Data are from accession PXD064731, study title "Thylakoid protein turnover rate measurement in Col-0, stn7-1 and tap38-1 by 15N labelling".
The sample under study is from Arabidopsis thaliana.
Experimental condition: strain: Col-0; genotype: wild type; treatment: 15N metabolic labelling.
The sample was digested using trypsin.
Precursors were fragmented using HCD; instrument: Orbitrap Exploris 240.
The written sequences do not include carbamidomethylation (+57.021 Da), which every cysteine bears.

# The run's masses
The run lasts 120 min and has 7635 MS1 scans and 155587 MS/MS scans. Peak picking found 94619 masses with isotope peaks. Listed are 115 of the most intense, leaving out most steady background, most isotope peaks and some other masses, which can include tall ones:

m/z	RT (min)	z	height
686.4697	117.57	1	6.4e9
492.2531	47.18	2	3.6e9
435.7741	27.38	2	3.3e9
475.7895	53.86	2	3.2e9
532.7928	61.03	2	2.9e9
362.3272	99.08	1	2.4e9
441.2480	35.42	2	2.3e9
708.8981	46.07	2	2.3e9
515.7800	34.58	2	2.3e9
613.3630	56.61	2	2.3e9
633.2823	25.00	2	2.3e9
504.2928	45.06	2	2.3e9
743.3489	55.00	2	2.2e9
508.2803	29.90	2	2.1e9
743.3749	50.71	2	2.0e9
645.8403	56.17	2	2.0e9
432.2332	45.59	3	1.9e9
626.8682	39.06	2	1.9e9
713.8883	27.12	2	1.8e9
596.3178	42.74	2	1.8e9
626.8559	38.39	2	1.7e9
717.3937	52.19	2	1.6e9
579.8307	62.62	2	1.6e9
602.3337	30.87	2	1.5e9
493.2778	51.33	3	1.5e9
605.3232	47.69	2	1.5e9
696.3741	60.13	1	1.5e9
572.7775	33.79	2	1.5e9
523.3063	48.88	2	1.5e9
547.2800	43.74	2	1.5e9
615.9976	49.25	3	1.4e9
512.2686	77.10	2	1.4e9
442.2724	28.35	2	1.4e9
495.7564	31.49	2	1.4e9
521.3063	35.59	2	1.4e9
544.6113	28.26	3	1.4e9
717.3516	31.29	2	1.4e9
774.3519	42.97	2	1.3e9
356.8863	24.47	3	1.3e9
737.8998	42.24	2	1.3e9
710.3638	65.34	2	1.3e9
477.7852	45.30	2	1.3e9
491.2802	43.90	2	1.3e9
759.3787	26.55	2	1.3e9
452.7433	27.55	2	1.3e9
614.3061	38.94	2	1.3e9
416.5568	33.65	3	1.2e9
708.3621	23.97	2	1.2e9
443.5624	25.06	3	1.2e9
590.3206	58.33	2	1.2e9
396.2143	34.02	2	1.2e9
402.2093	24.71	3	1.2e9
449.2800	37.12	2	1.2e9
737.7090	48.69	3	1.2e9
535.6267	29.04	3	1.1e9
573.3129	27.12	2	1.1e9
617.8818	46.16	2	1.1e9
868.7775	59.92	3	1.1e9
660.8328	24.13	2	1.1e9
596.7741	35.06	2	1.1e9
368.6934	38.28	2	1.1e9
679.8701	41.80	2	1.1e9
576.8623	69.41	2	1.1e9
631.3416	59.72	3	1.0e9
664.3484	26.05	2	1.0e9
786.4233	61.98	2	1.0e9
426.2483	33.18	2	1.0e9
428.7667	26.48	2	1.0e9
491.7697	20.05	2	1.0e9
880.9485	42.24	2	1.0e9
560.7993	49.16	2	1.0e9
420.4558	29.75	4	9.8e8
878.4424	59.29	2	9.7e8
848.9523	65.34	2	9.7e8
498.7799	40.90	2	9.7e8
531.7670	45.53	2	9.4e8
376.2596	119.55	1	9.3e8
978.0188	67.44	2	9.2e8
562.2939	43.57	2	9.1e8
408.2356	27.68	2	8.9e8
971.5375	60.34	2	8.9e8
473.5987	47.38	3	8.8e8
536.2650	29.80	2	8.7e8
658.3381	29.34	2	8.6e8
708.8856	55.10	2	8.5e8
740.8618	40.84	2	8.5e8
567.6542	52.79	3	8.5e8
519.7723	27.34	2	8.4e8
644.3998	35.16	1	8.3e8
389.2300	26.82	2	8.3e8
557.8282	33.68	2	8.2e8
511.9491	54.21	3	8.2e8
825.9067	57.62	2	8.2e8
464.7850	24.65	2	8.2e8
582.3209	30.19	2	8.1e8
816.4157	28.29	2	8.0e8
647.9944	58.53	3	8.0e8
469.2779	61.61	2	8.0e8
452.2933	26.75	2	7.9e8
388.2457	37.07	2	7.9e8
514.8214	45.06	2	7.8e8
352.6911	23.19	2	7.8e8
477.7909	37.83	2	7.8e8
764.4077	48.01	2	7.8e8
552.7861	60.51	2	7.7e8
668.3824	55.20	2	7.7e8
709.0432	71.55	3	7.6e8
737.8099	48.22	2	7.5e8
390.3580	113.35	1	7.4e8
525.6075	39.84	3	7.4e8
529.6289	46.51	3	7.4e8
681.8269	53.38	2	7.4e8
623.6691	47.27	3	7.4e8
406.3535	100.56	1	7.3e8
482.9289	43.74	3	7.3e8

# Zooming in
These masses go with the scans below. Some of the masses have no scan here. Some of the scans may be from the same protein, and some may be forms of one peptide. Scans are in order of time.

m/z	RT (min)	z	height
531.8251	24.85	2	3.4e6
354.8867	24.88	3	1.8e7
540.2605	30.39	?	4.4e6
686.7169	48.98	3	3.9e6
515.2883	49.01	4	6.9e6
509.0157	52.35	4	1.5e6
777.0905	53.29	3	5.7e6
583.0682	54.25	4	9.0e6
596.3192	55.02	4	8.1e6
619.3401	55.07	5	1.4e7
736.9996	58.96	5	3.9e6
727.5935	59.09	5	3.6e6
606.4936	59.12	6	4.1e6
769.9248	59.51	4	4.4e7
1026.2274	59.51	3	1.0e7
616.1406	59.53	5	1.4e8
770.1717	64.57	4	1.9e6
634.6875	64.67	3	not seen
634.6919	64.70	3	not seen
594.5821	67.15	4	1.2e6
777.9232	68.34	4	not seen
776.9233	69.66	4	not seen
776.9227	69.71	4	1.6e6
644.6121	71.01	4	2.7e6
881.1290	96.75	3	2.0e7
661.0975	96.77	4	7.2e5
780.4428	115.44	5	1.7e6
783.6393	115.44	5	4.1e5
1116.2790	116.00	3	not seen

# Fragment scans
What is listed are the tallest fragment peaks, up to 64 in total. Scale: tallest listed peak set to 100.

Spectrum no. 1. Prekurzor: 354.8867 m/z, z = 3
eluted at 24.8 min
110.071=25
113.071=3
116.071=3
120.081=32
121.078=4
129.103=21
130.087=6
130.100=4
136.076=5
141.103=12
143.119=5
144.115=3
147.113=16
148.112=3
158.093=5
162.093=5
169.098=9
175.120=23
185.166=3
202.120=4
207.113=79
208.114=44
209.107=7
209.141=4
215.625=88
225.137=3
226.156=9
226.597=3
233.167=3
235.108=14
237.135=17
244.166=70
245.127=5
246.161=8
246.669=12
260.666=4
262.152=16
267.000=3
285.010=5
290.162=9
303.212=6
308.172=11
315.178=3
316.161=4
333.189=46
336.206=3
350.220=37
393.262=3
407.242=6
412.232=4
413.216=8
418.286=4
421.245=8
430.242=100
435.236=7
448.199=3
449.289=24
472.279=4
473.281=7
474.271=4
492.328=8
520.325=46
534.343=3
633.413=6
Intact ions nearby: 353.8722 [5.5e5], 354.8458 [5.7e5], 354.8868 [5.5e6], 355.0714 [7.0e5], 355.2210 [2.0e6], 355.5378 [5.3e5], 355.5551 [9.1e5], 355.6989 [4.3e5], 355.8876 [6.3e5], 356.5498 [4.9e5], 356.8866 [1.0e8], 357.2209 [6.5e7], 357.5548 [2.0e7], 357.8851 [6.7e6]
Putative IDs:
- LVHVAIPASR: 0.99
Protein: Photosystem I P700 chlorophyll a apoprotein A2 (psaB, P56767)
Labelled peaks: 430.242 y4; 215.625 y4^2; 207.113 y4-NH3^2; 333.189 y3; 520.325 b5; 350.220 b3; 110.071 H immonium; 449.289 b4; 175.120 y1; 237.135 internal VH; 262.152 y2; 141.103 internal PA-CO; 308.172 internal HVA; 169.098 internal PA; 492.328 a5; 413.216 y4-NH3; 407.242 internal VHVA; 633.413 b6; 245.127 y2-NH3; 158.093 y1-NH3; 316.161 y3-NH3; 260.666 b5^2; 412.232 y4-H2O; 209.141 internal VH-CO; 185.166 a2; 336.206 internal VHV; 315.178 y3-H2O

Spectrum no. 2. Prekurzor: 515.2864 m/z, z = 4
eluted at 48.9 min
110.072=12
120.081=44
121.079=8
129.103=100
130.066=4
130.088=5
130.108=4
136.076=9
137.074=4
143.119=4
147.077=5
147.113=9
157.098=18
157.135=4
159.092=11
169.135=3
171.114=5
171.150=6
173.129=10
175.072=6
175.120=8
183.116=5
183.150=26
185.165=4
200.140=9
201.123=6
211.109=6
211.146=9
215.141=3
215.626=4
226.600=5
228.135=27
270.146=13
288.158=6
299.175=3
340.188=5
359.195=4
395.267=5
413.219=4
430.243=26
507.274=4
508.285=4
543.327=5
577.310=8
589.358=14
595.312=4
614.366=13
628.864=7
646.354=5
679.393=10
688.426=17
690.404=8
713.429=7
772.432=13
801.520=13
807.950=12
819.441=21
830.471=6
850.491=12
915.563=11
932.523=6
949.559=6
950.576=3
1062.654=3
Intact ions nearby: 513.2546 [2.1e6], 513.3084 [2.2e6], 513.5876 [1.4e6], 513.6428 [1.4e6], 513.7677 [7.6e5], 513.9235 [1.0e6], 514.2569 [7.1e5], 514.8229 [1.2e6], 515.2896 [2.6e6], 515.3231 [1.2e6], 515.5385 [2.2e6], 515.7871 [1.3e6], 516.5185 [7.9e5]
Against scan 1, the neutral mass is about 995.48 Da heavier. The peaks in common include that scan's y1, y4 and y4^2.
Putative IDs:
- GVSSLAWTGHLVHVAIPASR: 0.99
Protein: Photosystem I P700 chlorophyll a apoprotein A2 (psaB, P56767)
Labelled peaks: 129.103 a2; 183.150 internal IP-CO; 430.243 y4; 157.098 b2; 614.366 y6; 270.146 internal SSL-H2O; 772.432 y14^2; 110.072 H immonium; 850.491 y8; 807.950 y15^2; 159.092 W immonium; 679.393 y13^2; 173.129 internal SL-CO; 211.146 internal IP; 175.120 y1; 713.429 y7; 628.864 y12^2; 949.559 y9; 175.072 internal SS; 288.158 internal SSL; 932.523 y9-NH3; 201.123 internal SL; 147.077 internal SS-CO; 543.327 y5; 171.114 internal VA; 143.119 internal VA-CO; 359.195 internal SSLA; 215.626 y4^2; 413.219 y4-NH3; 299.175 y6-NH3^2; 1062.654 y10

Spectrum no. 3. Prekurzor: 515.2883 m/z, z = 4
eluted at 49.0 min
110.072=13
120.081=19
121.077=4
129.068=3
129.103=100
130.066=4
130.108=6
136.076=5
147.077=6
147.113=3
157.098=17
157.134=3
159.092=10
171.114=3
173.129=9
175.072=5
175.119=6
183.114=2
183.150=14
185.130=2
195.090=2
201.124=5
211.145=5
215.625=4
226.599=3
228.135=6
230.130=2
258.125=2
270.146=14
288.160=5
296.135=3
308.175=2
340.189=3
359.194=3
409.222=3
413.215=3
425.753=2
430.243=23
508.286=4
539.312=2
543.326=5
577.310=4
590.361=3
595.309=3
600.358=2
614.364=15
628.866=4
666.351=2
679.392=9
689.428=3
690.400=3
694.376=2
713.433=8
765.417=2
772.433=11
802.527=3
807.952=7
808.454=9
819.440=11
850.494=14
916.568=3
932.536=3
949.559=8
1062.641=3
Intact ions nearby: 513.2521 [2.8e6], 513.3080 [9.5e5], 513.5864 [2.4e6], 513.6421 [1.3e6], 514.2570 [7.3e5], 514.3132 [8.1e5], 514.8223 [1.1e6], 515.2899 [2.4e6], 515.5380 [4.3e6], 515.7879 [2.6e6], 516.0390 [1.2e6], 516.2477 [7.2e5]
The same precursor as scan 2 and at about the same time. The peaks in common include scan 2's y7, y8, y9, y10, y12^2, y13^2, y14^2 and y15^2.
Putative IDs:
- GVSSLAWTGHLVHVAIPASR: 0.99
Protein: Photosystem I P700 chlorophyll a apoprotein A2 (psaB, P56767)
Labelled peaks: 129.103 a2; 430.243 y4; 157.098 b2; 614.364 y6; 183.150 internal IP-CO; 850.494 y8; 110.072 H immonium; 772.433 y14^2; 159.092 W immonium; 679.392 y13^2; 808.454 y15^2 isotope; 173.129 internal SL-CO; 713.433 y7; 949.559 y9; 807.952 y15^2; 175.119 y1; 130.108 a2 isotope; 147.077 internal SS-CO; 211.145 internal IP; 543.326 y5; 175.072 internal SS; 201.124 internal SL; 628.866 y12^2; 215.625 y4^2; 1062.641 y10; 157.134 internal LA-CO; 296.135 internal TGH; 409.222 internal TGHL; 359.194 internal SSLA; 413.215 y4-NH3; 932.536 y9-NH3; 171.114 internal VA; 230.130 internal AW-CO; 600.358 y11^2; 258.125 internal AW; 195.090 internal GH; 183.114 internal SL-H2O; 308.175 internal GHL; 185.130 internal LA; 425.753 y8^2

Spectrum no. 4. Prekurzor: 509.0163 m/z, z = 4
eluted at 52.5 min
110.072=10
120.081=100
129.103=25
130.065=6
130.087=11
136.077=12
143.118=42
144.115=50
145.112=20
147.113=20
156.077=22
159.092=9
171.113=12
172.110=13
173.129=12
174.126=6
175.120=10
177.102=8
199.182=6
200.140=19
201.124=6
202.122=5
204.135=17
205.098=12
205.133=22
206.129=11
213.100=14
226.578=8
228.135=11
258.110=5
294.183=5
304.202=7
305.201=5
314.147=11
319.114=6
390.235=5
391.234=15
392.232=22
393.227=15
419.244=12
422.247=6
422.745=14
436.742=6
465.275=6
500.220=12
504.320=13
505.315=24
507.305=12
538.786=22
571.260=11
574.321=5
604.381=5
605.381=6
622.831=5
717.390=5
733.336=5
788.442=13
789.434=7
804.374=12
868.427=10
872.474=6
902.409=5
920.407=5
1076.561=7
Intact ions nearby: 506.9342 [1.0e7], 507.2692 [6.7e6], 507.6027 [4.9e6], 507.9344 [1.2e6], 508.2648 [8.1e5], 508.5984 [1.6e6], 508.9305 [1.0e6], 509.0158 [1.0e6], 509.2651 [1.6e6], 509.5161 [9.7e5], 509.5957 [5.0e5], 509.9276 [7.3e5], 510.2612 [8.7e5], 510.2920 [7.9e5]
Putative IDs:
- LNHHLSGLFGVSSLAWTGH: 0.90
Protein: Photosystem I P700 chlorophyll a apoprotein A2 (psaB, P56767)
Labelled peaks: 120.081 F immonium; 156.077 y1; 538.786 b10^2; 200.140 a2; 213.100 y2; 500.220 y4; 571.260 y5; 314.147 y3; 228.135 b2; 110.072 H immonium; 159.092 W immonium; 1076.561 b10; 436.742 b8^2; 872.474 b8; 622.831 b12-H2O^2

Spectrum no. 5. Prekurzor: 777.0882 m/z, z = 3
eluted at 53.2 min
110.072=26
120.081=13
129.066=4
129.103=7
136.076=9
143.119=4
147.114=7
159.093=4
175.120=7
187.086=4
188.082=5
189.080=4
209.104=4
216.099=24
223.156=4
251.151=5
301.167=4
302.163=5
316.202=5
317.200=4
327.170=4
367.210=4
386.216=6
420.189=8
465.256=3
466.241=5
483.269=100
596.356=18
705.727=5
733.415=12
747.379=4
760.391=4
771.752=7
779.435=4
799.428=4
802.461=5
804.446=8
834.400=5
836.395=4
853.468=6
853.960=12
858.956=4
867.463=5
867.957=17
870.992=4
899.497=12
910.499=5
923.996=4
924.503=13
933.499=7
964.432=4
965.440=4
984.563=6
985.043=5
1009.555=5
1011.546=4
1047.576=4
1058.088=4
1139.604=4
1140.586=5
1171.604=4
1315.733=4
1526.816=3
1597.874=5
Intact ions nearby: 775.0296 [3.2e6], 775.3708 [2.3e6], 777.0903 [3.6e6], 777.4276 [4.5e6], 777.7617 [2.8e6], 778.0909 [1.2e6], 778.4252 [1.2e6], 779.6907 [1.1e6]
Putative IDs:
- TNFGIGHSIKDLLEAHIPPGGR: 0.90
Protein: Photosystem I P700 chlorophyll a apoprotein A2 (psaB, P56767)
Labelled peaks: 483.269 y5; 110.072 H immonium; 216.099 b2; 596.356 y6; 120.081 F immonium; 733.415 y7; 420.189 b4; 804.446 y8; 933.499 y9; 175.120 y1; 386.216 y4; 867.463 b16^2; 466.241 y5-NH3; 251.151 internal HI; 209.104 internal AH; 223.156 internal HI-CO; 923.996 b17^2; 367.210 y7^2

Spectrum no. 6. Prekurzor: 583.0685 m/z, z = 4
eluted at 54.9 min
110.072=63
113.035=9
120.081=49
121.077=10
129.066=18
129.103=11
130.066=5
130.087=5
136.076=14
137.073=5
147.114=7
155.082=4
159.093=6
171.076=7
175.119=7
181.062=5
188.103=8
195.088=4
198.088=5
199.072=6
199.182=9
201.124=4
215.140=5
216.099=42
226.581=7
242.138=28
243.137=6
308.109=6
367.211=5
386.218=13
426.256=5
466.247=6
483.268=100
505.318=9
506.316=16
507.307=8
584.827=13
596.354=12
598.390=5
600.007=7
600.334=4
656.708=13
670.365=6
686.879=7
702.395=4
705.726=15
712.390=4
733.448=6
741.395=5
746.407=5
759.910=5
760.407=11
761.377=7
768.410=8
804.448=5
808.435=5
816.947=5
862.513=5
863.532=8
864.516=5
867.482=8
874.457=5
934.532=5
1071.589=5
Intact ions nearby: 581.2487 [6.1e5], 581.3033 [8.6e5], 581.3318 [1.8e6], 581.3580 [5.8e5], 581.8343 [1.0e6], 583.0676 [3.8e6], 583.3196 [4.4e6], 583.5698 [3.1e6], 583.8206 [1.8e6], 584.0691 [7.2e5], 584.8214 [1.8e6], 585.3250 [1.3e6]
The same neutral mass as scan 5, at another charge, but 2 min later. The peaks in common include scan 5's b2, y1, y4, y5, y6, y7^2 and y8.
Putative IDs:
- TNFGIGHSIKDLLEAHIPPGGR: 0.90
Protein: Photosystem I P700 chlorophyll a apoprotein A2 (psaB, P56767)
Labelled peaks: 483.268 y5; 110.072 H immonium; 120.081 F immonium; 216.099 b2; 242.138 y5^2; 386.218 y4; 596.354 y6; 188.103 a2; 175.119 y1; 466.247 y5-NH3; 199.072 b2-NH3; 243.137 internal LE; 804.448 y8; 215.140 internal LE-CO; 367.211 y7^2; 198.088 b2-H2O; 195.088 internal GH; 155.082 internal PG; 201.124 internal SI

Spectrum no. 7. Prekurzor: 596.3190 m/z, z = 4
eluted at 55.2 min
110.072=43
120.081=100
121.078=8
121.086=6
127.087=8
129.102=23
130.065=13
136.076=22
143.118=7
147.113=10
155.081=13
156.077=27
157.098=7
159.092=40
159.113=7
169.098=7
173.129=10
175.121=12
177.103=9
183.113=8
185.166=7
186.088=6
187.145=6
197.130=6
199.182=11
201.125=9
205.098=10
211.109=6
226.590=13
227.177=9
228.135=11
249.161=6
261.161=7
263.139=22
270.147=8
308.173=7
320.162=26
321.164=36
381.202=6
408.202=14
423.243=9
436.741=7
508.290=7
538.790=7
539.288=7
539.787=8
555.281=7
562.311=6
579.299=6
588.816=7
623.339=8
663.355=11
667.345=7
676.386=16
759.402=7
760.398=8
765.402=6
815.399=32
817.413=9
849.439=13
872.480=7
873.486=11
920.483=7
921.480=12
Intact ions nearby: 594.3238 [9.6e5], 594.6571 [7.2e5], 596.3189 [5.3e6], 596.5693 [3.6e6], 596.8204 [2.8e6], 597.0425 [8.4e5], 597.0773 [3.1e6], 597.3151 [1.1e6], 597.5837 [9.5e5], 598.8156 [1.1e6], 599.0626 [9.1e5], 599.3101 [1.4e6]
Compared with scan 4, this peptide measures about 349.21 Da heavier. The peaks in common include scan 4's b2, b8, b8^2, b10^2 and y1. Moved by the same mass: that scan's y2 to 562.311 (y5 here), y3 to 663.355 (y6 here), y4 to 849.439 (y7 here), y5 to 920.483 (y8 here).
Putative IDs:
- LNHHLSGLFGVSSLAWTGHLVH: 0.99
Protein: Photosystem I P700 chlorophyll a apoprotein A2 (psaB, P56767)
Labelled peaks: 120.081 F immonium; 110.072 H immonium; 159.092 W immonium; 156.077 y1; 849.439 y7; 228.135 b2; 663.355 y6; 539.787 b10^2 2nd isotope; 920.483 y8; 169.098 y4^3; 539.288 b10^2 isotope; 436.741 b8^2; 872.480 b8; 759.402 b7; 538.790 b10^2; 308.173 b5^2; 562.311 y5; 121.086 F immonium isotope; 211.109 b2-NH3

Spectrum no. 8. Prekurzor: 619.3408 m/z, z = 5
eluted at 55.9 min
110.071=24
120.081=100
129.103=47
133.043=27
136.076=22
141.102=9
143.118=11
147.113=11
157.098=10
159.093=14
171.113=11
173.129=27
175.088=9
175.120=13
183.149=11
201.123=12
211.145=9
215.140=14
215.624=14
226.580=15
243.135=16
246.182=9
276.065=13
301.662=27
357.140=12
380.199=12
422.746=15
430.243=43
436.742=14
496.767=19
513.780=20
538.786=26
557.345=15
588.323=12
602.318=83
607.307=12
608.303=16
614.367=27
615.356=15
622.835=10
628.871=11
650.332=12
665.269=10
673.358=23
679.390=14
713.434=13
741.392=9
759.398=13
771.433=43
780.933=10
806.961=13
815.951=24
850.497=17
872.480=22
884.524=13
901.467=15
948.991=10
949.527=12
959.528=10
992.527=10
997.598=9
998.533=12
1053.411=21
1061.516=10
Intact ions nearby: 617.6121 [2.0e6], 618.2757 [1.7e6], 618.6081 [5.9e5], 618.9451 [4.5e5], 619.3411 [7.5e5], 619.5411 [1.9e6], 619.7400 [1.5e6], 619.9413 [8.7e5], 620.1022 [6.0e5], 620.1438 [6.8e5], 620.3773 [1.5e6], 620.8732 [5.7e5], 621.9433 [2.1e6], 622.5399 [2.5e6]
Putative IDs:
- LNHHLSGLFGVSSLAW[Oxidation]TGHLVHVAIPASR: 0.40
Protein: Photosystem I P700 chlorophyll a apoprotein A2 (psaB, P56767), if the peptide is right
Labelled peaks: 120.081 F immonium; 129.103 internal GV-CO; 771.433 y14-H2O^2; 430.243 y4; 173.129 internal LS-CO; 614.367 y6; 538.786 b10^2; 110.071 H immonium; 815.951 y15^2; 872.480 b8; 850.497 y8; 679.390 y13^2; 436.742 b8^2; 215.624 y4^2; 159.093 W immonium; 713.434 y7; 175.120 y1; 759.398 b7; 201.123 internal LS; 380.199 b7^2; 588.323 b11^2; 143.118 internal GL-CO; 183.149 internal IP-CO; 171.113 internal GL; 628.871 y12^2; 157.098 internal GV; 959.528 y18^2; 622.835 b12-H2O^2; 741.392 b7-H2O; 211.145 internal IP

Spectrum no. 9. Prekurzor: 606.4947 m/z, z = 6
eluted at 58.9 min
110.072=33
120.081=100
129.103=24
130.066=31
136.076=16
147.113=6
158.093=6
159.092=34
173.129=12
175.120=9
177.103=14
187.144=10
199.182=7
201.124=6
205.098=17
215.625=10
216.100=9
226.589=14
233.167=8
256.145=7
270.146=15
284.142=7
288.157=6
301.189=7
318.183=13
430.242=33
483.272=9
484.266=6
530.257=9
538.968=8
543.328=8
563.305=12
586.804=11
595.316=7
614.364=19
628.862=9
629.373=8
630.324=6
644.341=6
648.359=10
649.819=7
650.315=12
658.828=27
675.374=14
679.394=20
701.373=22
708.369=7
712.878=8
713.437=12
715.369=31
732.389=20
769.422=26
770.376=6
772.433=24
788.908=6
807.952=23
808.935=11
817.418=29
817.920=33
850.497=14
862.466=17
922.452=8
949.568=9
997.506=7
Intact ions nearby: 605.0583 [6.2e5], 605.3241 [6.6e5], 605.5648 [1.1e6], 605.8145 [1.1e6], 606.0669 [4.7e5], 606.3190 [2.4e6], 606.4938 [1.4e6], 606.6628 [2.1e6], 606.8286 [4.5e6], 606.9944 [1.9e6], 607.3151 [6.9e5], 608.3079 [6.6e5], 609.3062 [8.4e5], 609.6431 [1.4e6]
Against scan 3, this peptide measures about 1575.80 Da heavier. The peaks in common include scan 3's y6, y7, y8, y9, y12^2, y13^2, y14^2 and y15^2.
Putative IDs:
- NAESRLNHHLSGLFGVSSLAWTGHLVHVAIPASR: 0.99
Protein: Photosystem I P700 chlorophyll a apoprotein A2 (psaB, P56767)
Labelled peaks: 120.081 F immonium; 159.092 W immonium; 110.072 H immonium; 430.242 y4; 817.920 b15^2 isotope; 715.369 b13^2; 817.418 b15^2; 658.828 b12^2; 772.433 y14^2; 807.952 y15^2; 679.394 y13^2; 614.364 y6; 205.098 internal FG; 270.146 internal SSL-H2O; 850.497 y8; 177.103 internal FG-CO; 318.183 internal GLF; 713.437 y7; 173.129 internal LS-CO; 650.315 b12-NH3^2; 586.804 b10^2; 215.625 y4^2; 175.120 y1; 949.568 y9; 628.862 y12^2; 530.257 b9^2; 922.452 b8; 538.968 y15^3; 543.328 y5; 649.819 b12-H2O^2; 201.124 internal LS; 630.324 b11^2; 788.908 b14^2; 288.157 internal SSL; 158.093 a2

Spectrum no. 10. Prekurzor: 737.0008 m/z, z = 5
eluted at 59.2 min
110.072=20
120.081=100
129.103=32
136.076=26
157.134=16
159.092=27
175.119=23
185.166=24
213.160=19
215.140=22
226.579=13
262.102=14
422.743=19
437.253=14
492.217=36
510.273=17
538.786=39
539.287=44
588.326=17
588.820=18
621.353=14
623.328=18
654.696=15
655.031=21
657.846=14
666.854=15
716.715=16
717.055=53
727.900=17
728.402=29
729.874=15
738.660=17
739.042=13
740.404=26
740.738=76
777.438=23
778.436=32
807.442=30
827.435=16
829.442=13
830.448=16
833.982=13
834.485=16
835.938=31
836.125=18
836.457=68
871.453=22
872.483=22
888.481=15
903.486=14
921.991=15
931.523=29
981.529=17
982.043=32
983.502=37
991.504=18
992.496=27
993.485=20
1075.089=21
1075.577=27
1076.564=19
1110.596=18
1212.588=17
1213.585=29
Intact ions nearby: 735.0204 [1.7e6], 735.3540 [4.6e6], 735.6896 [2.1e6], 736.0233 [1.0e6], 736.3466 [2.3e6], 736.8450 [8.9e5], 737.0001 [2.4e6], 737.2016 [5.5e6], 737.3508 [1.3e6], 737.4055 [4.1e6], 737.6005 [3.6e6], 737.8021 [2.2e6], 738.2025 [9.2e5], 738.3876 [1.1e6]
Against scan 4, the neutral mass is about 1647.93 Da heavier. The peaks in common include that scan's b8, b10 and b10^2.
Putative IDs:
- LNHHLSGLFGVSSLAWTGHLVHVAIPASRGEYVR: 0.90
Protein: Photosystem I P700 chlorophyll a apoprotein A2 (psaB, P56767)
Labelled peaks: 120.081 F immonium; 539.287 b10^2 isotope; 538.786 b10^2; 728.402 y13^2 isotope; 159.092 W immonium; 136.076 Y immonium; 740.404 y20^3; 777.438 y14^2; 175.119 y1; 872.483 b8; 655.031 y18^3 isotope; 110.072 H immonium; 1076.564 b10; 836.125 y23^3; 623.328 b12-NH3^2; 727.900 y13^2; 510.273 b9^2; 981.529 y18^2; 588.326 b11^2; 716.715 y19^3; 834.485 y15^2 isotope; 921.991 y17-H2O^2; 654.696 y18^3; 437.253 y3; 833.982 y15^2

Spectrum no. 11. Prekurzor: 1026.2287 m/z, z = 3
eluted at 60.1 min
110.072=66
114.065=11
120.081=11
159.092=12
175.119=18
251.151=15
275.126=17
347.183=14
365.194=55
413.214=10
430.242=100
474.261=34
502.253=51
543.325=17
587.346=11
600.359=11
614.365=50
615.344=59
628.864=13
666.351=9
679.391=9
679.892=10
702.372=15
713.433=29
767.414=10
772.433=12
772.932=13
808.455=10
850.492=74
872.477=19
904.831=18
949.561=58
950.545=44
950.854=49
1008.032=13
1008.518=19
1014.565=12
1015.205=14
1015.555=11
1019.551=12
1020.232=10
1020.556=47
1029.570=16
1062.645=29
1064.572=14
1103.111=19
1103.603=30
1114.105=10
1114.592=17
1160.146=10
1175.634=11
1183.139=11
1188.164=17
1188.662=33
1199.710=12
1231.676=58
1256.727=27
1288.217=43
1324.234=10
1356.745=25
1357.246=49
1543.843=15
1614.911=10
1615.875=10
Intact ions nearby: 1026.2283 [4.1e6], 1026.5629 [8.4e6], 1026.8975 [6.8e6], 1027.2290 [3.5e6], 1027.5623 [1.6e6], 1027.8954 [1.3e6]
Against scan 9, this peptide measures about 557.26 Da lighter. Recurring here: scan 9's y5, y6, y7, y8, y9, y12^2, y13^2 and y14^2. Moved by the same mass: scan 9's b8 to 365.194 (b3 here).
Putative IDs:
- LNHHLSGLFGVSSLAWTGHLVHVAIPASR: 0.99
Protein: Photosystem I P700 chlorophyll a apoprotein A2 (psaB, P56767)
Labelled peaks: 430.242 y4; 850.492 y8; 110.072 H immonium; 615.344 b5; 1231.676 y24^2; 949.561 y9; 365.194 b3; 502.253 b4; 614.365 y6; 1357.246 y26^2 isotope; 1020.556 precursor-NH3^3; 1288.217 y25^2; 474.261 a4; 1188.662 y23^2 isotope; 1103.603 y21^2 isotope; 713.433 y7; 1062.645 y10; 1256.727 y12; 1356.745 y26^2; 872.477 b8; 1103.111 y21^2; 904.831 y26^3; 175.119 y1; 1188.164 y23^2; 543.325 y5; 275.126 internal HH; 1029.570 y20^2; 251.151 internal HL; 702.372 b6; 1543.843 y14; 347.183 b3-H2O; 1064.572 b20^2; 1008.032 b19^2; 628.864 y12^2; 772.932 y14^2 isotope; 1019.551 b9; 772.433 y14^2; 159.092 W immonium; 1199.710 y11; 587.346 a5; 600.359 y11^2; 1175.634 b11; 120.081 F immonium; 767.414 b15^2; 679.892 y13^2 isotope; 1614.911 y15; 1324.234 b25^2; 1020.232 precursor-H2O^3; 1114.105 b21^2; 413.214 y4-NH3; 679.391 y13^2; 666.351 b13-H2O^2

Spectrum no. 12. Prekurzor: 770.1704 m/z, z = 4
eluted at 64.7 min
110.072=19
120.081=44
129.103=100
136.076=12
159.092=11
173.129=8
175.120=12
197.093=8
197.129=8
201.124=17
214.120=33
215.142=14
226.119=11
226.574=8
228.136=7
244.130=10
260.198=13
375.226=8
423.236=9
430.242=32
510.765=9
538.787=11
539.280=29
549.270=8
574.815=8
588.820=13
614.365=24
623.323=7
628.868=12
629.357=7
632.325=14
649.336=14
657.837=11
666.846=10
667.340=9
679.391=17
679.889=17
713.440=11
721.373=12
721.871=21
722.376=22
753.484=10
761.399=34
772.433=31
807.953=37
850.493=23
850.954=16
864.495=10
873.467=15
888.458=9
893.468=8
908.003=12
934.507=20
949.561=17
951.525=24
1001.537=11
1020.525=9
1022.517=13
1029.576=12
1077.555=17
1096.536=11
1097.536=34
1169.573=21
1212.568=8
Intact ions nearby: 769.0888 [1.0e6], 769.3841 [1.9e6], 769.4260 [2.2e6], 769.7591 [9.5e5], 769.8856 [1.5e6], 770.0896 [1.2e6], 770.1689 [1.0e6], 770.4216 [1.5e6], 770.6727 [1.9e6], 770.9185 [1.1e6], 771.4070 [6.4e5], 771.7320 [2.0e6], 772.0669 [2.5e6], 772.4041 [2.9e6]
Relative to scan 11, this peptide measures about 0.99 Da heavier. Recurring here: that scan's y6, y7, y8, y9, y12^2, y13^2, y14^2 and y20^2. Shifted by that mass: scan 11's b8 to 873.467, b9 to 1020.525.
Putative IDs:
- LN[Deamidated]HHLSGLFGVSSLAWTGHLVHVAIPASR: 0.70
Protein: Photosystem I P700 chlorophyll a apoprotein A2 (psaB, P56767), if the peptide is right
Labelled peaks: 120.081 F immonium; 807.953 y15^2; 430.242 y4; 772.433 y14^2; 539.280 b10^2; 951.525 y18^2; 614.365 y6; 850.493 y8; 110.072 H immonium; 949.561 y9; 1077.555 b10; 679.889 y13^2 isotope; 201.124 a2; 679.391 y13^2; 873.467 b8; 632.325 b12^2; 588.820 b11^2; 175.120 y1; 908.003 y17^2; 628.868 y12^2; 1029.576 y20^2; 159.092 W immonium; 226.119 internal GVS-H2O; 713.440 y7; 666.846 b13-H2O^2; 864.495 y16^2; 244.130 internal GVS; 510.765 b9^2; 667.340 b13-NH3^2; 1020.525 b9; 623.323 b12-H2O^2

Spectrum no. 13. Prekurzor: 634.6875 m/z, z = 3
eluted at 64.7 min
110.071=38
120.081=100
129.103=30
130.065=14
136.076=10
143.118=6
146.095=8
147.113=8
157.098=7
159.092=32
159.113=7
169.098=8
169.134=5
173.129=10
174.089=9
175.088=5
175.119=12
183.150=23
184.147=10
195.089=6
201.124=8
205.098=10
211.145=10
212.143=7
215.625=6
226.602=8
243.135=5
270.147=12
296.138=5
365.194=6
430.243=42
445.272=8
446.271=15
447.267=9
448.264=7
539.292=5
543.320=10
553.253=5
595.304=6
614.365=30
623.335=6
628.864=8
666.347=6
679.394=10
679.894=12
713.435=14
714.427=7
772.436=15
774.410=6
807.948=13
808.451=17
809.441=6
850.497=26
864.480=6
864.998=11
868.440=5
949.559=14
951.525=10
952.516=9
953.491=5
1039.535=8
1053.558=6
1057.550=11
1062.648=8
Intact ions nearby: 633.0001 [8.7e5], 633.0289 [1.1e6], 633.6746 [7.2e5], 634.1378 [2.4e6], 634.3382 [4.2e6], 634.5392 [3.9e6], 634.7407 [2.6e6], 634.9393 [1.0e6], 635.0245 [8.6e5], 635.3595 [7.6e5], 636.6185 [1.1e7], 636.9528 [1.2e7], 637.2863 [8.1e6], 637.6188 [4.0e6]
Compared with scan 2, the neutral mass is about 156.08 Da lighter. Shared peaks include scan 2's y7, y8, y9, y10, y12^2, y13^2, y14^2 and y15^2.
Putative IDs:
- SSLAWTGHLVHVAIPASR: 0.99
Protein: Photosystem I P700 chlorophyll a apoprotein A2 (psaB, P56767)
Labelled peaks: 430.243 y4; 110.071 H immonium; 159.092 W immonium; 614.365 y6; 850.497 y8; 808.451 y15^2 isotope; 772.436 y14^2; 713.435 y7; 949.559 y9; 807.948 y15^2; 679.894 y13^2 isotope; 175.119 y1; 270.147 b3-H2O; 679.394 y13^2; 951.525 precursor^2; 543.320 y5; 1062.648 y10; 628.864 y12^2; 595.304 b11^2; 215.625 y4^2; 864.480 b17^2; 296.138 internal TGH; 953.491 b9

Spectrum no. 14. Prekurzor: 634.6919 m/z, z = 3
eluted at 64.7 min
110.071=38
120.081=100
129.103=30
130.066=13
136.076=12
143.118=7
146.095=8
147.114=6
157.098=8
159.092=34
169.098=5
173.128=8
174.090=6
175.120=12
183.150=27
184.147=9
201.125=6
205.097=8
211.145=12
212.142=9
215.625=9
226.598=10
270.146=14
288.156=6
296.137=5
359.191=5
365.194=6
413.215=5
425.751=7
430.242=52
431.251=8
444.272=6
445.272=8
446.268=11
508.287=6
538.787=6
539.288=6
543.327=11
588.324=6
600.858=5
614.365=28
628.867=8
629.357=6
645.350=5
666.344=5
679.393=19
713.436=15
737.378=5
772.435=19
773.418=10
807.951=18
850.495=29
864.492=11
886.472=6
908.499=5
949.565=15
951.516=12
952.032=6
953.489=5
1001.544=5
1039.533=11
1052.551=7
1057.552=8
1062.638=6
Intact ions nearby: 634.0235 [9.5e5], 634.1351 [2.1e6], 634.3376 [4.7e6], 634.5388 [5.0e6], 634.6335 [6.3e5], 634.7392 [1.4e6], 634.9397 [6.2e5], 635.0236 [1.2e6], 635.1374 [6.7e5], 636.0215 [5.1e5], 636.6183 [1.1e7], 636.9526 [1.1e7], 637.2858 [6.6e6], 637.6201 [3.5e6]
Same precursor as scan 13 and at about the same time. Shared peaks include that scan's y7, y8, y9, y10, y12^2, y13^2, y14^2 and y15^2.
Putative IDs:
- SSLAWTGHLVHVAIPASR: 0.99
Protein: Photosystem I P700 chlorophyll a apoprotein A2 (psaB, P56767)
Labelled peaks: 430.242 y4; 110.071 H immonium; 159.092 W immonium; 850.495 y8; 614.365 y6; 183.150 internal IP-CO; 772.435 y14^2; 679.393 y13^2; 807.951 y15^2; 713.436 y7; 949.565 y9; 270.146 b3-H2O; 211.145 internal IP; 175.120 y1; 543.327 y5; 864.492 y16^2; 215.625 y4^2; 173.128 internal SL-CO; 628.867 y12^2; 425.751 y8^2; 1052.551 b10; 201.125 internal SL; 1062.638 y10; 288.156 b3; 169.098 internal PA; 413.215 y4-NH3; 296.137 internal TGH; 953.489 b9; 359.191 b4

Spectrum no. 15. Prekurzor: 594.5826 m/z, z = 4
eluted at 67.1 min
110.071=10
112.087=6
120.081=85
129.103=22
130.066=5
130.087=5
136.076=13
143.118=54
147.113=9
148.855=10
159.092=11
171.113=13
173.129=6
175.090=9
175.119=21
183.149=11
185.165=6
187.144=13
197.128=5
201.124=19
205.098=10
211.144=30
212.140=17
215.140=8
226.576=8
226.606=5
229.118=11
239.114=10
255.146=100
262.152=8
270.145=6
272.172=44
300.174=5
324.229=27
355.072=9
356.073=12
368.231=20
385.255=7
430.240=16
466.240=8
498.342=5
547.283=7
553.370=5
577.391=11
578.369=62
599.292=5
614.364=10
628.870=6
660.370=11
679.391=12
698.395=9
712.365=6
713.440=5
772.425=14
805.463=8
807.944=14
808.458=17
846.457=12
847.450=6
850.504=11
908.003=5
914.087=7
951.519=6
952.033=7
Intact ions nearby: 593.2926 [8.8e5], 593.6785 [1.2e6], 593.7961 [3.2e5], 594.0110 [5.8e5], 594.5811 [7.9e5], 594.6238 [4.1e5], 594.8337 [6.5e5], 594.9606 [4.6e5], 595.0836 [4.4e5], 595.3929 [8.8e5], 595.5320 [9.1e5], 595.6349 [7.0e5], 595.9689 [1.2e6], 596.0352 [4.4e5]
Against scan 3, the neutral mass is about 317.18 Da heavier. The peaks in common include scan 3's y4, y6, y7, y8, y12^2, y13^2, y14^2 and y15^2.
Putative IDs:
- GLFGVSSLAWTGHLVHVAIPASR: 0.99
Protein: Photosystem I P700 chlorophyll a apoprotein A2 (psaB, P56767)
Labelled peaks: 120.081 F immonium; 143.118 a2; 175.119 y1; 430.240 y4; 807.944 y15^2; 772.425 y14^2; 171.113 b2; 679.391 y13^2; 159.092 W immonium; 850.504 y8; 110.071 H immonium; 614.364 y6; 262.152 y2; 951.519 y18^2; 628.870 y12^2; 112.087 R-NH3 immonium; 300.174 b3-H2O; 713.440 y7; 908.003 y17^2

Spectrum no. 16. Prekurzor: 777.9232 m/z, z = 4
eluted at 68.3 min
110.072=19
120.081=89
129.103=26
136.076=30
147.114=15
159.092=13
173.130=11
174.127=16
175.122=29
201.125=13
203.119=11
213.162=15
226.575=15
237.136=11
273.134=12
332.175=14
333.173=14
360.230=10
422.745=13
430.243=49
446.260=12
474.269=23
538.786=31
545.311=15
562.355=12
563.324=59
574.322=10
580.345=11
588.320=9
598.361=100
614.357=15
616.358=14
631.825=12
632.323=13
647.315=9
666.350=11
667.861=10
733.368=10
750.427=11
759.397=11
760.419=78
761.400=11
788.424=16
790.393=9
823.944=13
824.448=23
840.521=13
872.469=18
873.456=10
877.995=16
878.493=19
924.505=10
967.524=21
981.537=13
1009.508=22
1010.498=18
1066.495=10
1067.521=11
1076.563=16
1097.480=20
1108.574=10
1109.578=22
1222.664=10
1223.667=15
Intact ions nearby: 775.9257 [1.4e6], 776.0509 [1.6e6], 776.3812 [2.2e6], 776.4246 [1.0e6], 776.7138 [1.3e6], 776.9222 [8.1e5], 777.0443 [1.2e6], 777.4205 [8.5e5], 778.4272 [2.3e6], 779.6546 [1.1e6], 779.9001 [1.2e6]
Putative IDs: no reliable match

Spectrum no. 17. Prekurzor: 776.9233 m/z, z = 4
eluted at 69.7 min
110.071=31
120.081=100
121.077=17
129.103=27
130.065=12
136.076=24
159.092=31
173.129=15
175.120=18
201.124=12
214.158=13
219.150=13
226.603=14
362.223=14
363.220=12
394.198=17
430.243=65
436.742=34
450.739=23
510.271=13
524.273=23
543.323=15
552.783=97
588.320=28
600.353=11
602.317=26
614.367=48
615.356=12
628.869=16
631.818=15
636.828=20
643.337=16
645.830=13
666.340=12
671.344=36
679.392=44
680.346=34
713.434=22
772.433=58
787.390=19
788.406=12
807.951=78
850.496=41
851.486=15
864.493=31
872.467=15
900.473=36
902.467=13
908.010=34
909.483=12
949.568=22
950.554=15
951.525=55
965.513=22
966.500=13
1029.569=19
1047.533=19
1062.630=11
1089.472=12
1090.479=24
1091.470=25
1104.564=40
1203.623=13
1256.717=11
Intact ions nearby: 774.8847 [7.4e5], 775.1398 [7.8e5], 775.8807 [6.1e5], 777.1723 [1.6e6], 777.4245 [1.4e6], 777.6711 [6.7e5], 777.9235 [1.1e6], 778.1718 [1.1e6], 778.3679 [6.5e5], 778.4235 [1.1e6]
Compared with scan 11, this peptide measures about 28.00 Da heavier. Recurring here: that scan's y8, y9, y11^2, y12, y12^2, y13^2, y14^2 and y20^2. Moved by the same mass: that scan's b5 to 643.337, b8 to 900.473, b9 to 1047.533, b11 to 1203.623.
Putative IDs:
- [Formyl]-LNHHLSGLFGVSSLAWTGHLVHVAIPASR: 0.90
Protein: Photosystem I P700 chlorophyll a apoprotein A2 (psaB, P56767)
Labelled peaks: 120.081 F immonium; 552.783 b10^2; 807.951 y15^2; 430.243 y4; 772.433 y14^2; 951.525 y18^2; 614.367 y6; 679.392 y13^2; 850.496 y8; 1104.564 b10; 900.473 b8; 908.010 y17^2; 680.346 b13-H2O^2; 110.071 H immonium; 864.493 y16^2; 159.092 W immonium; 602.317 b11^2; 450.739 b8^2; 524.273 b9^2; 713.434 y7; 949.568 y9; 636.828 b12-H2O^2; 787.390 b7; 1047.533 b9; 1029.569 y20^2; 175.120 y1; 394.198 b7^2; 628.869 y12^2; 643.337 b5; 173.129 internal LS-CO; 543.323 y5; 1203.623 b11; 645.830 b12^2; 201.124 internal LS; 600.353 y11^2; 1256.717 y12

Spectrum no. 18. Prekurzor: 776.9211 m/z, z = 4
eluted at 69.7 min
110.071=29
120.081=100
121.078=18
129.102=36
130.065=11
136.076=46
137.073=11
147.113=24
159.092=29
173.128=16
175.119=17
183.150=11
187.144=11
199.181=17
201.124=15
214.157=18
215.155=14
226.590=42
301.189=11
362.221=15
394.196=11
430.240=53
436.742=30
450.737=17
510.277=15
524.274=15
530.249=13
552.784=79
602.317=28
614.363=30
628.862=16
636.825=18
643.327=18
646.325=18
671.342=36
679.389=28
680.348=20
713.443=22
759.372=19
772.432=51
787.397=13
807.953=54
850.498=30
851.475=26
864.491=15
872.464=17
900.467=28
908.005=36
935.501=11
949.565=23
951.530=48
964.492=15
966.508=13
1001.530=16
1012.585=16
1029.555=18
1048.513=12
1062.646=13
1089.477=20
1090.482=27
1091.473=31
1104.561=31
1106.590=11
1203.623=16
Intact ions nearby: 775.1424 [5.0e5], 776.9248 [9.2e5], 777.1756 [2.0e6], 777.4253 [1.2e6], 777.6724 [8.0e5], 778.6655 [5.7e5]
The same precursor as scan 17 and at about the same time. Shared peaks include scan 17's y12^2, y13^2, y14^2, y15^2, y16^2, y17^2, y18^2 and y20^2.
Putative IDs:
- [Formyl]-LNHHLSGLFGVSSLAWTGHLVHVAIPASR: 0.75
Protein: Photosystem I P700 chlorophyll a apoprotein A2 (psaB, P56767), if the peptide is right
Labelled peaks: 120.081 F immonium; 552.784 b10^2; 807.953 y15^2; 430.240 y4; 772.432 y14^2; 951.530 y18^2; 908.005 y17^2; 1104.561 b10; 614.363 y6; 850.498 y8; 159.092 W immonium; 110.071 H immonium; 679.389 y13^2; 602.317 b11^2; 900.467 b8; 949.565 y9; 713.443 y7; 680.348 b13-H2O^2; 636.825 b12-H2O^2; 1029.555 y20^2; 643.327 b5; 450.737 b8^2; 175.119 y1; 628.862 y12^2; 173.128 internal LS-CO; 1203.623 b11; 524.274 b9^2; 864.491 y16^2; 201.124 internal LS; 787.397 b7; 530.249 b4; 1062.646 y10; 394.196 b7^2

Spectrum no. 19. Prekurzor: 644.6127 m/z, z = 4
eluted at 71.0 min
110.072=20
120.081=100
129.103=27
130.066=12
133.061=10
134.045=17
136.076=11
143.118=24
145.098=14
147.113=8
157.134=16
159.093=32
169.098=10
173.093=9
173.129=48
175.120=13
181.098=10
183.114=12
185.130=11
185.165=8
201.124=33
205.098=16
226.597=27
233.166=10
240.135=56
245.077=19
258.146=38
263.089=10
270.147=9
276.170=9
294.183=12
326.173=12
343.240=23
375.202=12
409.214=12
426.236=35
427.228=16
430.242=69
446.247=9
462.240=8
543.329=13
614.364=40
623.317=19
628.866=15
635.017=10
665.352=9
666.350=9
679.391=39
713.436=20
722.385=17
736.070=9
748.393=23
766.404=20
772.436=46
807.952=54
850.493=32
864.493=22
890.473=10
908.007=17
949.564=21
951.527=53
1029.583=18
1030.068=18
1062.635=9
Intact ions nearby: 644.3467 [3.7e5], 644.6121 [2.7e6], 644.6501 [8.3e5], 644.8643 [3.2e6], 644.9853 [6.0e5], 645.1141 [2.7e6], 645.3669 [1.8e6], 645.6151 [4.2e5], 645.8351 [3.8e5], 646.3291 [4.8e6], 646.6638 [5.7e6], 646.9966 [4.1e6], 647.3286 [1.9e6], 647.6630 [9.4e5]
Against scan 15, the neutral mass is about 200.12 Da heavier. Shared peaks include that scan's y7, y8, y12^2, y13^2, y14^2, y15^2, y17^2 and y18^2.
Putative IDs:
- LSGLFGVSSLAWTGHLVHVAIPASR: 0.99
Protein: Photosystem I P700 chlorophyll a apoprotein A2 (psaB, P56767)
Labelled peaks: 120.081 F immonium; 430.242 y4; 240.135 b3-H2O; 807.952 y15^2; 951.527 y18^2; 173.129 a2; 772.436 y14^2; 614.364 y6; 679.391 y13^2; 258.146 b3; 201.124 b2; 159.093 W immonium; 850.493 y8; 748.393 b15-H2O^2; 864.493 y16^2; 949.564 y9; 110.072 H immonium; 713.436 y7; 1029.583 y20^2; 908.007 y17^2; 157.134 internal LA-CO; 205.098 internal FG; 628.866 y12^2; 543.329 y5; 175.120 y1; 183.114 b2-H2O; 375.202 internal GLFG; 185.130 internal LA; 169.098 internal PA; 1062.635 y10

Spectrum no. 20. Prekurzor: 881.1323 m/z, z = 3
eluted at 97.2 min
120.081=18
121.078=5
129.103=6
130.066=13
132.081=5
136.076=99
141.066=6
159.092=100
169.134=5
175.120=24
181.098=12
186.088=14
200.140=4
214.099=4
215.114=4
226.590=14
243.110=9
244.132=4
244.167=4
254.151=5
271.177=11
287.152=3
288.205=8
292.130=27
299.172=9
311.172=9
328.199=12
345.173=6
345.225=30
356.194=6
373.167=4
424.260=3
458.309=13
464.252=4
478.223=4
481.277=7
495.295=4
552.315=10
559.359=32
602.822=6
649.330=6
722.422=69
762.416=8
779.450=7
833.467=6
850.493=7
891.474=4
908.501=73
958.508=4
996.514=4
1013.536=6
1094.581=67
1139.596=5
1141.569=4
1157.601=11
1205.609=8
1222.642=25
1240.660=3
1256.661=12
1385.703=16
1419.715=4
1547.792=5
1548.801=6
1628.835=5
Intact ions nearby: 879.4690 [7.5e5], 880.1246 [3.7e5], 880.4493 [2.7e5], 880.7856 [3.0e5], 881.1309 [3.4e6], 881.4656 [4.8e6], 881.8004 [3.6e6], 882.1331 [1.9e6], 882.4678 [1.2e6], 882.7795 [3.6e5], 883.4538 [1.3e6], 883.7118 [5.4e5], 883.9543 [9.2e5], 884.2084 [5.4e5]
Putative IDs:
- GGALGPVNIAYSGVYQWWYTIGLR: 0.99
Protein: Photosystem I P700 chlorophyll a apoprotein A2 (psaB, P56767)
Labelled peaks: 159.092 W immonium; 136.076 Y immonium; 908.501 y7; 722.422 y6; 1094.581 y8; 559.359 y5; 345.225 y3; 292.130 internal YQ; 1222.642 y9; 175.120 y1; 1385.703 y10; 186.088 b3; 458.309 y4; 1256.661 b14; 328.199 y3-NH3; 1157.601 b13; 271.177 y2-NH3; 552.315 b7; 299.172 b4; 311.172 internal PVN; 762.416 b9-NH3; 288.205 y2; 1205.609 y9-NH3; 779.450 b9; 356.194 b5; 649.330 b8-NH3; 1013.536 b11; 602.822 y9-H2O^2; 1548.801 b16 isotope; 345.173 internal WW-CO; 1139.596 b13-H2O; 1547.792 b16; 254.151 internal GPV; 1628.835 y13; 996.514 b11-NH3; 373.167 internal WW; 495.295 internal PVNIA; 244.132 internal SGV; 891.474 y7-NH3

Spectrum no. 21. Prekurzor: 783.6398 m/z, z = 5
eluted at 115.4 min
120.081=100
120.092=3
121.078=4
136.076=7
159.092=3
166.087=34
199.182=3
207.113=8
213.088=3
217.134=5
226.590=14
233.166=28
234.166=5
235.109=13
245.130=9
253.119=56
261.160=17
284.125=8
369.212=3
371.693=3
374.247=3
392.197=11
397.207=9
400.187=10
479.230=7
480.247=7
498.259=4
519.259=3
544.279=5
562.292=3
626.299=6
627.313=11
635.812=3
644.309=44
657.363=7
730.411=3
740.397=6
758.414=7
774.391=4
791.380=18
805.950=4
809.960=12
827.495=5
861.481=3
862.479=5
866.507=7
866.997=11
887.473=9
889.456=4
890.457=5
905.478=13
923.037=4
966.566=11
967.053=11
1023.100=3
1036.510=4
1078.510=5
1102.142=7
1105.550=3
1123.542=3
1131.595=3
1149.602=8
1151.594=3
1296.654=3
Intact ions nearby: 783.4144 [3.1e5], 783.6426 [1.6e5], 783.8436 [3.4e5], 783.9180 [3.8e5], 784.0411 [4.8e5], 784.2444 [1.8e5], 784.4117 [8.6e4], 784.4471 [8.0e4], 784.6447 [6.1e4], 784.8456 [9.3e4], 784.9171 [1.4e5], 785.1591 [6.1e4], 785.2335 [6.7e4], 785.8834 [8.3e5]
Putative IDs:
- TNEDLYTGALFLLFLSALSLIGGWLHLQPKW[Oxidation]KPR: 0.35
Protein: Photosystem I P700 chlorophyll a apoprotein A2 (psaB, P56767), if the peptide is right
Labelled peaks: 120.081 F immonium; 809.960 y13^2; 966.566 y16^2; 136.076 Y immonium; 1102.142 y19^2; 866.507 y14^2; 1078.510 b10; 827.495 y6; 923.037 y15^2; 374.247 internal LFL; 159.092 W immonium; 1023.100 y17^2

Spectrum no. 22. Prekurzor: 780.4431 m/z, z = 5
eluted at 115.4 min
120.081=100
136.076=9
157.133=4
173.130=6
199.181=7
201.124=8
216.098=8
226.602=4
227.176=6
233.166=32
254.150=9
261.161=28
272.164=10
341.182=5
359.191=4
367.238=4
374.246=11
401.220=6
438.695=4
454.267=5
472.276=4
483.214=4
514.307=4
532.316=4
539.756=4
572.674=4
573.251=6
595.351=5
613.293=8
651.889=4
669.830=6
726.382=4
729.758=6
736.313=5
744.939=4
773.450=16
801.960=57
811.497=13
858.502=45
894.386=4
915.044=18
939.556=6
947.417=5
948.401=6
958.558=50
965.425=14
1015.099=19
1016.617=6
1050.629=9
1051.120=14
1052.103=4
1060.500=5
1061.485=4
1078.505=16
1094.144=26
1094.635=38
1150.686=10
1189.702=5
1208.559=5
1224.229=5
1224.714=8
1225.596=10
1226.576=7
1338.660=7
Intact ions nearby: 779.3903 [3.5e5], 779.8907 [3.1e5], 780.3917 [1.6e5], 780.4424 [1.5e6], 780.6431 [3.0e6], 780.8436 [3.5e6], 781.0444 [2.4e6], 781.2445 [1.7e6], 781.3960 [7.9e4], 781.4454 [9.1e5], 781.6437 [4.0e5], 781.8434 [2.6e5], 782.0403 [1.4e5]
Putative IDs:
- TNEDLYTGALFLLFLSALSLIGGWLHLQPKWKPR: 0.99
Protein: Photosystem I P700 chlorophyll a apoprotein A2 (psaB, P56767)
Labelled peaks: 120.081 F immonium; 801.960 y13^2; 958.558 y16^2; 858.502 y14^2; 233.166 internal LF-CO; 261.161 internal LF; 1094.144 y19^2; 1015.099 y17^2; 915.044 y15^2; 1078.505 b10; 773.450 y12^2; 965.425 b9; 811.497 y6; 374.246 internal LFL; 1150.686 y20^2; 1225.596 b11; 136.076 Y immonium; 1050.629 y18^2; 216.098 b2; 201.124 internal LS; 199.181 internal LL-CO; 1338.660 b12; 573.251 b5; 939.556 y7; 227.176 internal LL; 729.758 y19^3; 173.130 internal LS-CO; 948.401 b9-NH3; 1224.229 y21^2; 947.417 b9-H2O; 595.351 y9^2; 1060.500 b10-H2O; 1208.559 b11-NH3; 1189.702 y9; 736.313 b6; 1061.485 b10-NH3; 572.674 y14^3; 744.939 y11^2; 894.386 b8; 651.889 y10^2

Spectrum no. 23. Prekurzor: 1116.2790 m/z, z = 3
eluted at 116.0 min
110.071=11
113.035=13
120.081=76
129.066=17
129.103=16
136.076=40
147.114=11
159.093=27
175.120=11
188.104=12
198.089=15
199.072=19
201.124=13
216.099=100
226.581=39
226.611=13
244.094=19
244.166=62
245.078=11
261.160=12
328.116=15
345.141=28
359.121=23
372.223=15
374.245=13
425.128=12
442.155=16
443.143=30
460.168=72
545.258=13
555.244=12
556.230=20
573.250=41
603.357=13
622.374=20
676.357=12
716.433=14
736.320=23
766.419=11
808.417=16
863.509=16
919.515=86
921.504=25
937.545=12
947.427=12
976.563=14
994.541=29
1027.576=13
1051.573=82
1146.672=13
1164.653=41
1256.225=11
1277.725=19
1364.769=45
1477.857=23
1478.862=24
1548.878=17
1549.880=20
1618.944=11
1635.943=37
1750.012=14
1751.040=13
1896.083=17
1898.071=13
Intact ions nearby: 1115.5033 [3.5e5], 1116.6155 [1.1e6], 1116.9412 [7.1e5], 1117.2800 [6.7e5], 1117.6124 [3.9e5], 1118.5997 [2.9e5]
Compared with scan 22, this peptide measures about 551.36 Da lighter. The peaks in common include scan 22's b2, b5 and b6.
Putative IDs:
- TNEDLYTGALFLLFLSALSLIGGW[Oxidation]LHLQPK: 0.70
Protein: Photosystem I P700 chlorophyll a apoprotein A2 (psaB, P56767), if the peptide is right
Labelled peaks: 216.099 b2; 1051.573 y9; 120.081 F immonium; 460.168 b4; 244.166 y2; 1364.769 y12; 573.250 b5; 1164.653 y10; 136.076 Y immonium; 1635.943 y15; 443.143 b4-NH3; 994.541 y8; 345.141 b3; 159.093 W immonium; 1478.862 y13 isotope; 1477.857 y13; 359.121 internal NED; 736.320 b6; 556.230 b5-NH3; 1549.880 y14 isotope; 622.374 y5; 244.094 internal NE; 1277.725 y11; 199.072 b2-NH3; 1896.083 y17; 129.066 internal GA; 1548.878 y14; 129.103 y1-H2O; 442.155 b4-H2O; 328.116 b3-NH3; 198.089 b2-H2O; 372.223 y3; 374.245 internal LFL; 201.124 internal LS; 545.258 a5; 555.244 b5-H2O; 947.427 b9-H2O; 188.104 a2; 261.160 internal LF; 147.114 y1; 245.078 internal ED; 110.071 H immonium

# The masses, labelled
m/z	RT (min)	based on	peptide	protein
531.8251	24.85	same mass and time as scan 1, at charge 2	LVHVAIPASR	psaB
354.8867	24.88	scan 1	LVHVAIPASR	psaB
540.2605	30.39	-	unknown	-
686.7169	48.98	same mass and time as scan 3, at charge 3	GVSSLAWTGHLVHVAIPASR	psaB
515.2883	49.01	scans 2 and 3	GVSSLAWTGHLVHVAIPASR	psaB
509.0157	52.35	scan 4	LNHHLSGLFGVSSLAWTGH	psaB
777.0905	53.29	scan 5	TNFGIGHSIKDLLEAHIPPGGR	psaB
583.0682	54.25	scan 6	TNFGIGHSIKDLLEAHIPPGGR	psaB
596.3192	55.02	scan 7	LNHHLSGLFGVSSLAWTGHLVH	psaB
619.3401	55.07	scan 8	LNHHLSGLFGVSSLAW[Oxidation]TGHLVHVAIPASR (only a guess)	psaB, if the peptide is right
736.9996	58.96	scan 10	LNHHLSGLFGVSSLAWTGHLVHVAIPASRGEYVR	psaB
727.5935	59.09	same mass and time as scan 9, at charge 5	NAESRLNHHLSGLFGVSSLAWTGHLVHVAIPASR	psaB
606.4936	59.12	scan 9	NAESRLNHHLSGLFGVSSLAWTGHLVHVAIPASR	psaB
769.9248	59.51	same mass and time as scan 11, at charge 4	LNHHLSGLFGVSSLAWTGHLVHVAIPASR	psaB
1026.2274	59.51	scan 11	LNHHLSGLFGVSSLAWTGHLVHVAIPASR	psaB
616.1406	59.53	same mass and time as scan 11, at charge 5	LNHHLSGLFGVSSLAWTGHLVHVAIPASR	psaB
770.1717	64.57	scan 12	LN[Deamidated]HHLSGLFGVSSLAWTGHLVHVAIPASR (uncertain)	psaB, if the peptide is right
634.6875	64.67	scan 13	SSLAWTGHLVHVAIPASR	psaB
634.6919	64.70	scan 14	SSLAWTGHLVHVAIPASR	psaB
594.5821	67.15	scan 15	GLFGVSSLAWTGHLVHVAIPASR	psaB
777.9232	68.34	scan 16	unknown	-
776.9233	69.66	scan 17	[Formyl]-LNHHLSGLFGVSSLAWTGHLVHVAIPASR	psaB
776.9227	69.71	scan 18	[Formyl]-LNHHLSGLFGVSSLAWTGHLVHVAIPASR (uncertain)	psaB, if the peptide is right
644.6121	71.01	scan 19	LSGLFGVSSLAWTGHLVHVAIPASR	psaB
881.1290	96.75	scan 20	GGALGPVNIAYSGVYQWWYTIGLR	psaB
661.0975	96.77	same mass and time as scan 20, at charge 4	GGALGPVNIAYSGVYQWWYTIGLR	psaB
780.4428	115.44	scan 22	TNEDLYTGALFLLFLSALSLIGGWLHLQPKWKPR	psaB
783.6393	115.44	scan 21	TNEDLYTGALFLLFLSALSLIGGWLHLQPKW[Oxidation]KPR (only a guess)	psaB, if the peptide is right
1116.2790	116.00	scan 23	TNEDLYTGALFLLFLSALSLIGGW[Oxidation]LHLQPK (uncertain)	psaB, if the peptide is right

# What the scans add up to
- Scans 1, 2, 3, 4, 5, 6, 7, 9, 10, 11, 13, 14, 15, 17, 19, 20 and 22: 13 peptides of Photosystem I P700 chlorophyll a apoprotein A2 (psaB, P56767). These scans cover residues 107-164, 170-208 and 293-314 of its 734 residues. Scans 8, 12, 18, 21 and 23 may belong here too.